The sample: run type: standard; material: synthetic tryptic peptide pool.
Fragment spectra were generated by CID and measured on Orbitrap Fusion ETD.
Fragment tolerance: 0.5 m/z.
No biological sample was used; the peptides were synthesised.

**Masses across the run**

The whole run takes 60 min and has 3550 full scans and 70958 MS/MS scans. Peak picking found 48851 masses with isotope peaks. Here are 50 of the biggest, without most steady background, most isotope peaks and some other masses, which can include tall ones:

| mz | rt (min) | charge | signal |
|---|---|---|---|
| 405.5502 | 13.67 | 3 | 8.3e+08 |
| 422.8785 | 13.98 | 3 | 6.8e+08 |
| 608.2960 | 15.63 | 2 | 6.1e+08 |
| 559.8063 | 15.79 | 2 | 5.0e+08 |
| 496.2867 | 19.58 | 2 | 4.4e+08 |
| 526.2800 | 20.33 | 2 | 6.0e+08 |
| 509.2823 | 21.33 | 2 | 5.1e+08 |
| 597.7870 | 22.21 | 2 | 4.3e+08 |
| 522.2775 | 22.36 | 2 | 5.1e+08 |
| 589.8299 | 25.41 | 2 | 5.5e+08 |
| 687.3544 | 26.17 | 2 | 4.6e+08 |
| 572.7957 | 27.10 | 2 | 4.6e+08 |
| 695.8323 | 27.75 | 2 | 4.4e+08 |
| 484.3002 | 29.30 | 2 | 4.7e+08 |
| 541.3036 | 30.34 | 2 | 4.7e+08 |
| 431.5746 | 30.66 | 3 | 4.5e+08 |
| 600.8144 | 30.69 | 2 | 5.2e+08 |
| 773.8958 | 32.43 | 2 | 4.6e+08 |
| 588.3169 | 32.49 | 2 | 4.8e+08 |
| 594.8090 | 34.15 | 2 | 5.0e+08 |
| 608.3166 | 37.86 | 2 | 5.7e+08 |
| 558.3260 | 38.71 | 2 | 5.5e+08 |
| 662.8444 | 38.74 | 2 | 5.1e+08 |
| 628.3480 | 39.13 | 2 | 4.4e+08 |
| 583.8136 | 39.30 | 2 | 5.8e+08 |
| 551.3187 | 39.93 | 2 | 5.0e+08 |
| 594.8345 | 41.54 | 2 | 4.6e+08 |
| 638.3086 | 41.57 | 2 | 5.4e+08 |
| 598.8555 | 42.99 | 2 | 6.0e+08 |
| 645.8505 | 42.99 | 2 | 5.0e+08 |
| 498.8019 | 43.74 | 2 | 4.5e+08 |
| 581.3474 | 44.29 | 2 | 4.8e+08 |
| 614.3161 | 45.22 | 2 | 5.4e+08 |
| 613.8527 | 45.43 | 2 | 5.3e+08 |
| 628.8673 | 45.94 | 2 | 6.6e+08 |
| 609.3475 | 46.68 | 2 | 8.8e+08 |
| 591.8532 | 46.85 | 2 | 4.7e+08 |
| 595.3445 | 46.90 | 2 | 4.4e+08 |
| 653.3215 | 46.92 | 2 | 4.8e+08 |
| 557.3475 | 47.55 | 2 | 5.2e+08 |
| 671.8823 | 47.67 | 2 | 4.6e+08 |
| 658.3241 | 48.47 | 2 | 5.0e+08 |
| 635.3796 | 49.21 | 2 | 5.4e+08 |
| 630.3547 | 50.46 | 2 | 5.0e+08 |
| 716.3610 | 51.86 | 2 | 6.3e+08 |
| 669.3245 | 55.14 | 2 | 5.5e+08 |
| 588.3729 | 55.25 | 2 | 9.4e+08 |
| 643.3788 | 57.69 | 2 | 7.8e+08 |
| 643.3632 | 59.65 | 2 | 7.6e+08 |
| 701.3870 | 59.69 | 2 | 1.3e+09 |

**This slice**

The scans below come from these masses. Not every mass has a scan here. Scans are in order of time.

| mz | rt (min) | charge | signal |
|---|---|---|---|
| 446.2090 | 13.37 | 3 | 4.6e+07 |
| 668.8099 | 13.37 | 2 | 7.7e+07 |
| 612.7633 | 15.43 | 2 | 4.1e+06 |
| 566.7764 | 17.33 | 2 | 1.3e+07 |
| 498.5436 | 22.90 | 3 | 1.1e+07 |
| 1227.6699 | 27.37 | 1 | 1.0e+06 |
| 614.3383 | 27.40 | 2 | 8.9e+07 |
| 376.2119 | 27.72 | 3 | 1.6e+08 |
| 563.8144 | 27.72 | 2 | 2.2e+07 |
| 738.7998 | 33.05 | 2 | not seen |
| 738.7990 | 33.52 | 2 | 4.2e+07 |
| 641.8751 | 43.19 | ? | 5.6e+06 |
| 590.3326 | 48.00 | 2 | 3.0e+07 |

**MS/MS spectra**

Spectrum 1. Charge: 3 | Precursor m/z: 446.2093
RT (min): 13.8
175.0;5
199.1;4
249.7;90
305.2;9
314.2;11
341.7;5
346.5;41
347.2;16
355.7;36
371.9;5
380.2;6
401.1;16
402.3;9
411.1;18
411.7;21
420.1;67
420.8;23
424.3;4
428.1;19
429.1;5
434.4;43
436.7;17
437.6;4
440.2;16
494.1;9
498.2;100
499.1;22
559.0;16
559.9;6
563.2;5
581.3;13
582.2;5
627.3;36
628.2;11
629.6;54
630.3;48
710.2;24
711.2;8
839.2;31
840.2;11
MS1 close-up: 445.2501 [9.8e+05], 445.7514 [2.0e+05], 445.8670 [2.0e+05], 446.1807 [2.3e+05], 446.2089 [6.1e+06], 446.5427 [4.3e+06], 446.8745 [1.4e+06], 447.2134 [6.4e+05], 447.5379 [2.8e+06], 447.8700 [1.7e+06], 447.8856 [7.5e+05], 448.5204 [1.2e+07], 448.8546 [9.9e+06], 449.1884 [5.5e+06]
Ions assigned: y1+ 175.0, y3+ 401.1, y4+ 498.2, y4++ 249.7, y5+ 627.3, y5++ 314.2, b3+ 380.2, b4+ 494.1, b5+ 581.3, b6+ 710.2, b6++ 355.7, b7+ 839.2, b7++ 420.1, y5-H2O++ 305.2, b5-H2O+ 563.2, b6-H2O++ 346.5, b7-H2O++ 411.1, parent-H2O+++ 440.2, y4+ iso1 499.1, b5+ iso1 582.2, y5+ iso1 628.2, b6+ iso1 711.2, b7+ iso1 840.2
Candidate: HLENSEEPPER
Conf.: 99%
Competing matches: -

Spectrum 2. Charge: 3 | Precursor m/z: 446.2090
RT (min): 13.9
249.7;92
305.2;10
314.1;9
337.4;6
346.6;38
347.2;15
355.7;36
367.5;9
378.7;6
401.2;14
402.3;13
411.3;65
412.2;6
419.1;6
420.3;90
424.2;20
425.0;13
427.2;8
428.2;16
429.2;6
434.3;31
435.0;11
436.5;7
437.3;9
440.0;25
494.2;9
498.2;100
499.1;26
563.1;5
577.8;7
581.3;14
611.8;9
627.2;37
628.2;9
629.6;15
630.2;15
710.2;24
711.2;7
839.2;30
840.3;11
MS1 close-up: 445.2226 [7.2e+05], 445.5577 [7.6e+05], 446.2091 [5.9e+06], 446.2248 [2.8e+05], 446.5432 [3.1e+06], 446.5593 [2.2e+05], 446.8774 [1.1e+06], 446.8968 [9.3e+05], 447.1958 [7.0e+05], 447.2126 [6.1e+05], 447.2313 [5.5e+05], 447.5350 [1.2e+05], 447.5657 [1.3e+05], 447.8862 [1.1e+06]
The same precursor as scan 1 and at about the same time. Recurring here: scan 1's b6++, b7+, b7++, y3+, y4+, y4++, y5+ and y5++.
Ions assigned: y3+ 401.2, y4+ 498.2, y4++ 249.7, y5+ 627.2, y5++ 314.1, y6++ 378.7, b4+ 494.2, b5+ 581.3, b6+ 710.2, b6++ 355.7, b7+ 839.2, b7++ 420.3, y5-H2O++ 305.2, b5-H2O+ 563.1, b6-H2O++ 346.6, b7-H2O++ 411.3, y4+ iso1 499.1, y5+ iso1 628.2, b6+ iso1 711.2, b7+ iso1 840.3
Candidate: HLENSEEPPER
Conf.: 99%
Competing matches: -

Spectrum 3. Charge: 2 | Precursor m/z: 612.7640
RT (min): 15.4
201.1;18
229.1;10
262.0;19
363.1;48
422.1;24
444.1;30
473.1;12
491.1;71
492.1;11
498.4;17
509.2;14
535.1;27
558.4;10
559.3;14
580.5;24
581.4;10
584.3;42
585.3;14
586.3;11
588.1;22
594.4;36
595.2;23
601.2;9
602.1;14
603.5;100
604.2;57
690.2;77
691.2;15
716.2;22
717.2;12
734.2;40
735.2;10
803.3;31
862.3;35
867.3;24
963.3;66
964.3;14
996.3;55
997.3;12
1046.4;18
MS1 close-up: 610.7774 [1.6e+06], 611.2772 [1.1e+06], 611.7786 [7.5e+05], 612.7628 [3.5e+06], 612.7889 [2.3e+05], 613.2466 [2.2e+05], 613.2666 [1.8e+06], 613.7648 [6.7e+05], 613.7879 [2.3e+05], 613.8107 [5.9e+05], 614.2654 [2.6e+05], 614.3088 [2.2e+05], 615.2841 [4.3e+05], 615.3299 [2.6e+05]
Ions assigned: y3+ 363.1, y4+ 491.1, y6+ 690.2, y7+ 803.3, y8+ 963.3, b2+ 262.0, b3+ 422.1, b4+ 535.1, b6+ 734.2, b7+ 862.3, b9+ 1046.4, y5-H2O+ 601.2, y5-NH3+ 602.1, b5-H2O+ 588.1, b6-H2O+ 716.2, y4-H2O+ or y8-H2O++ 473.1, parent-H2O++ 603.5, y4+ iso1 492.1, y6+ iso1 691.2, b6+ iso1 735.2, y8+ iso1 964.3
Candidate: TC(cam)C(cam)IAQKPSC(cam)
Conf.: 99%
Competing matches: -

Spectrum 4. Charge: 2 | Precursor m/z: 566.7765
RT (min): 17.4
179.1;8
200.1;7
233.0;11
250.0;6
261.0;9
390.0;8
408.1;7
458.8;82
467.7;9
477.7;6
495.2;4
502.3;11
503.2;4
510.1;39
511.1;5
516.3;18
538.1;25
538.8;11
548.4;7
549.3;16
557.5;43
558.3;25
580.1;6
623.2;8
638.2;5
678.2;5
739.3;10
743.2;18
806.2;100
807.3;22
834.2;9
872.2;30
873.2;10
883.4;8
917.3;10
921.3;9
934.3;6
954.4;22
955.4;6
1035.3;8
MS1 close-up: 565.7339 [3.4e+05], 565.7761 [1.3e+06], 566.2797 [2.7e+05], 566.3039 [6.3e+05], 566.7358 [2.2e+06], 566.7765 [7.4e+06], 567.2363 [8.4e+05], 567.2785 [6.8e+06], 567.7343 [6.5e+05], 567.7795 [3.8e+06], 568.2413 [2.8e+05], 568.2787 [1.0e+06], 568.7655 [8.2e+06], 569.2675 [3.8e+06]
Ions assigned: y1+ 179.1, y2+ 250.0, y4+ 510.1, y5+ 638.2, y7+ 806.2, y8+ 934.3, y8++ 467.7, y9++ 516.3, b5+ 495.2, b6+ 623.2, b8+ 883.4, b9+ 954.4, b9++ 477.7, y2-NH3+ 233.0, y8-NH3+ 917.3, parent-H2O++ 557.5, y4+ iso1 511.1, y7+ iso1 807.3, b9+ iso1 955.4
Candidate: TPQPAKPYAC(cam)
Conf.: 99%
Competing matches: -

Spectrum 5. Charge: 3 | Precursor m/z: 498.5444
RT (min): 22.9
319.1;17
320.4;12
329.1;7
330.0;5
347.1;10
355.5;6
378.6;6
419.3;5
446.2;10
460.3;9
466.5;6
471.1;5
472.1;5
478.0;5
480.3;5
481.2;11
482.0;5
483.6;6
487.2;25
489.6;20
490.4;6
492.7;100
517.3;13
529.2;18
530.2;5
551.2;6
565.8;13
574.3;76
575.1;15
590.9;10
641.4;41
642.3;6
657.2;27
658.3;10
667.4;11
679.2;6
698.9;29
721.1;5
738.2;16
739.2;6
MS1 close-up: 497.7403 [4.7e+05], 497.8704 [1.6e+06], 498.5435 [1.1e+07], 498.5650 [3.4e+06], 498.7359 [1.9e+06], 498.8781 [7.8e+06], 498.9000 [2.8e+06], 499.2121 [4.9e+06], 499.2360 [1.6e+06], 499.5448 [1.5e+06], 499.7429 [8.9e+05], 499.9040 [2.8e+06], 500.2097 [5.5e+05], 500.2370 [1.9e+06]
Ions assigned: y4+ 529.2, y5+ 657.2, y6++ 378.6, y7++ 460.3, y8++ 517.3, y9++ 574.3, y10++ 667.4, b2+ 347.1, b5+ 738.2, b5-NH3+ 721.1, a2+ 319.1, parent-H2O+++ 492.7, y4+ iso1 530.2, y5+ iso1 658.3, b5+ iso1 739.2
Candidate: C(cam)WNNYVQGHC(cam)R
Conf.: 99%
Competing matches: -

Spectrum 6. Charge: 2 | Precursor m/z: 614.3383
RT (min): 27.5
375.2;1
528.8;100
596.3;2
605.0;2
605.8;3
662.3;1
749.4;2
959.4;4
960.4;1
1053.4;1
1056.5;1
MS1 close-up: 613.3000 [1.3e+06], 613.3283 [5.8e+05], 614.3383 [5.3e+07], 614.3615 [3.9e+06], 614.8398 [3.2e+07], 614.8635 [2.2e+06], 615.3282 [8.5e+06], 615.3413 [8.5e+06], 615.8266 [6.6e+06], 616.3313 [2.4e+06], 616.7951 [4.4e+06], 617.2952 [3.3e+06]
Ions assigned: y3+ 375.2, y7+ 749.4, y9+ 959.4, y10++ 528.8, b11+ 1053.4, parent-H2O++ 605.0, y9+ iso1 960.4
Candidate: GNPPLSSTVTVR
Conf.: 99%
Competing matches: -

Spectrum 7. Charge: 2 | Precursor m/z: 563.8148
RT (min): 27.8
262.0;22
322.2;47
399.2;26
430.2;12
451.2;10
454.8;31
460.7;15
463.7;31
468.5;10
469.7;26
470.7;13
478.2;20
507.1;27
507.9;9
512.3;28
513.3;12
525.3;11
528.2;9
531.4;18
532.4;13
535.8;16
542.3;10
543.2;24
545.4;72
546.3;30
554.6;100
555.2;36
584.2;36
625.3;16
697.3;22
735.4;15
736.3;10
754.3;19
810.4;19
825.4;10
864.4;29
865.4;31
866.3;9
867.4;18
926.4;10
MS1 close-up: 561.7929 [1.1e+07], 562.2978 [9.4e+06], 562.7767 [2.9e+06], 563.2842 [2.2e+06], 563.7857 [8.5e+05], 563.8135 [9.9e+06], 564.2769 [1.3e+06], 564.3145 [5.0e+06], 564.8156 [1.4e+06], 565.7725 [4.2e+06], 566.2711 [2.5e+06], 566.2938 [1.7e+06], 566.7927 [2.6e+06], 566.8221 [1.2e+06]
Ions assigned: y2+ 262.0, y3+ 399.2, y4+ 512.3, y5+ 625.3, y6+ 754.3, y7+ 825.4, y8+ 926.4, y8++ 463.7, y9++ 507.1, b8+ 865.4, parent-H2O++ 554.6, y4+ iso1 513.3, b8+ iso1 866.3
Candidate: ISTAEILHSR
Conf.: 99%
Competing matches: -

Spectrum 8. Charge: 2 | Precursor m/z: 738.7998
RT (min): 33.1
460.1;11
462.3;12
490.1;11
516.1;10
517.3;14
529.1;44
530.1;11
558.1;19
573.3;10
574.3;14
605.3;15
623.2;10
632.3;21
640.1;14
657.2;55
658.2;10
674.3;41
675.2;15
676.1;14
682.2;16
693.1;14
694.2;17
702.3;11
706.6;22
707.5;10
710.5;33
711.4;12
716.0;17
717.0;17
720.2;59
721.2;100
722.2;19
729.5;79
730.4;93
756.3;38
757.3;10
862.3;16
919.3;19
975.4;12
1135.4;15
Relative to scan 5, this peptide measures about 17.03 Da lighter. The peaks in common include scan 5's y4+, y5+, y7++, y8++ and y9++. Shifted by that mass: scan 5's b5+ to 721.2.
Ions assigned: y4+ 529.1, y5+ 657.2, y6+ 756.3, y7+ 919.3, y7++ 460.1, y8++ 517.3, y9++ 574.3, b4+ 558.1, b5+ 721.2, a5+ 693.1, parent-H2O++ 729.5, y5+ iso1 658.2, b5+ iso1 722.2, y6+ iso1 757.3
Candidate: C(pyrocam)WNNYVQGHC(cam)R
Conf.: 75%
Competing matches: -

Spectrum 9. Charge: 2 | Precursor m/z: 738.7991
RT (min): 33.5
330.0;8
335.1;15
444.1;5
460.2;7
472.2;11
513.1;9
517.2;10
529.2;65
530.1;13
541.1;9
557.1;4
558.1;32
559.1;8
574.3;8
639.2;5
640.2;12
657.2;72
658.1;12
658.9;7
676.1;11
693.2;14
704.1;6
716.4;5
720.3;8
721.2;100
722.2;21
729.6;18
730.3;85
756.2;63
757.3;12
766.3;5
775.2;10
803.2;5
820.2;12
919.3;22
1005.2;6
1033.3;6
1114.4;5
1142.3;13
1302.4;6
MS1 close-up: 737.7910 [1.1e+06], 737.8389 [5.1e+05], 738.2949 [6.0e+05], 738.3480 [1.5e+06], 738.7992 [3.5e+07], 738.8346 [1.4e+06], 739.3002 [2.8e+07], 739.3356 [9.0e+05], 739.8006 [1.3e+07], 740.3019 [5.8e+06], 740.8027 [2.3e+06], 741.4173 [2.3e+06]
Against scan 5, the neutral mass is about 17.03 Da lighter. Recurring here: that scan's y4+, y5+, y7++, y8++ and y9++. Shifted by that mass: that scan's b2+ to 330.0, b5+ to 721.2.
Ions assigned: y2+ 335.1, y3+ 472.2, y4+ 529.2, y5+ 657.2, y6+ 756.2, y7+ 919.3, y7++ 460.2, y8+ 1033.3, y8++ 517.2, y9++ 574.3, b2+ 330.0, b3+ 444.1, b4+ 558.1, b5+ 721.2, b6+ 820.2, b8+ 1005.2, b9+ 1142.3, b10+ 1302.4, y5-H2O+ 639.2, y5-NH3+ 640.2, b4-NH3+ 541.1, b5-NH3+ 704.1, b6-NH3+ 803.2, a5+ 693.2, a9+ 1114.4, parent-H2O++ 729.6, b4+ iso1 559.1, y5+ iso1 658.1, b5+ iso1 722.2, y6+ iso1 757.3
Candidate: C(pyrocam)WNNYVQGHC(cam)R
Conf.: 75%
Competing matches: -

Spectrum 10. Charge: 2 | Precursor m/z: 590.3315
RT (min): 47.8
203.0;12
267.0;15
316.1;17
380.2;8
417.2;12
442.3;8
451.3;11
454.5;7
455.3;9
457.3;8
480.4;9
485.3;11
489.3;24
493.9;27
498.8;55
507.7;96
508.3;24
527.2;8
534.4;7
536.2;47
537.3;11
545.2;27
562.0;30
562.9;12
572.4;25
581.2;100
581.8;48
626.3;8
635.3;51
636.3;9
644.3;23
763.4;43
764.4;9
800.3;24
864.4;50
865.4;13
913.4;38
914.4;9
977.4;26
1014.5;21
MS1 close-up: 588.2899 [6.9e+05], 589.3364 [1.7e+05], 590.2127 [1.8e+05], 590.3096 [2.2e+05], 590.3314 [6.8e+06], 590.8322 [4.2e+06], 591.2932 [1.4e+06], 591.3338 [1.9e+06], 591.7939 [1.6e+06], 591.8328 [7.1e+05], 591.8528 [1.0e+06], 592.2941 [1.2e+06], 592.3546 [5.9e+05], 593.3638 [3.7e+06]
Ions assigned: y2+ 267.0, y3+ 380.2, y4+ 536.2, y5+ 635.3, y6+ 763.4, y7+ 864.4, y8+ 977.4, y8++ 489.3, b2+ 203.0, b3+ 316.1, b4+ 417.2, b5+ 545.2, b6+ 644.3, b7+ 800.3, b8+ 913.4, b8++ 457.3, b9+ 1014.5, b9++ 507.7, y8-H2O++ 480.4, b5-H2O+ 527.2, b6-H2O+ 626.3, parent-H2O++ 581.2, y4+ iso1 537.3, y5+ iso1 636.3, y6+ iso1 764.4, y7+ iso1 865.4, b8+ iso1 914.4
Candidate: MALTQVRLTF
Conf.: 99%
Competing matches: -

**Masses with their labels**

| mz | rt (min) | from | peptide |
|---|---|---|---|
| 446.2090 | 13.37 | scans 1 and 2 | HLENSEEPPER |
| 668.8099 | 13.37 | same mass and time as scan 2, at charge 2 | HLENSEEPPER |
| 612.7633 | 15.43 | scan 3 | TC(cam)C(cam)IAQKPSC(cam) |
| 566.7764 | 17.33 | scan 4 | TPQPAKPYAC(cam) |
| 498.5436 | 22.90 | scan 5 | C(cam)WNNYVQGHC(cam)R |
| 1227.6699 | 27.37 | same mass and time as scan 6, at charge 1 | GNPPLSSTVTVR |
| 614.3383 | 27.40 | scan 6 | GNPPLSSTVTVR |
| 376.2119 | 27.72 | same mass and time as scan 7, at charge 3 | ISTAEILHSR |
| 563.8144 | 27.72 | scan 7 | ISTAEILHSR |
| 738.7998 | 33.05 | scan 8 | C(pyrocam)WNNYVQGHC(cam)R (uncertain) |
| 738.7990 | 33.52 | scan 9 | C(pyrocam)WNNYVQGHC(cam)R (uncertain) |
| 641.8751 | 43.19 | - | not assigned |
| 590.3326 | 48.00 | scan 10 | MALTQVRLTF |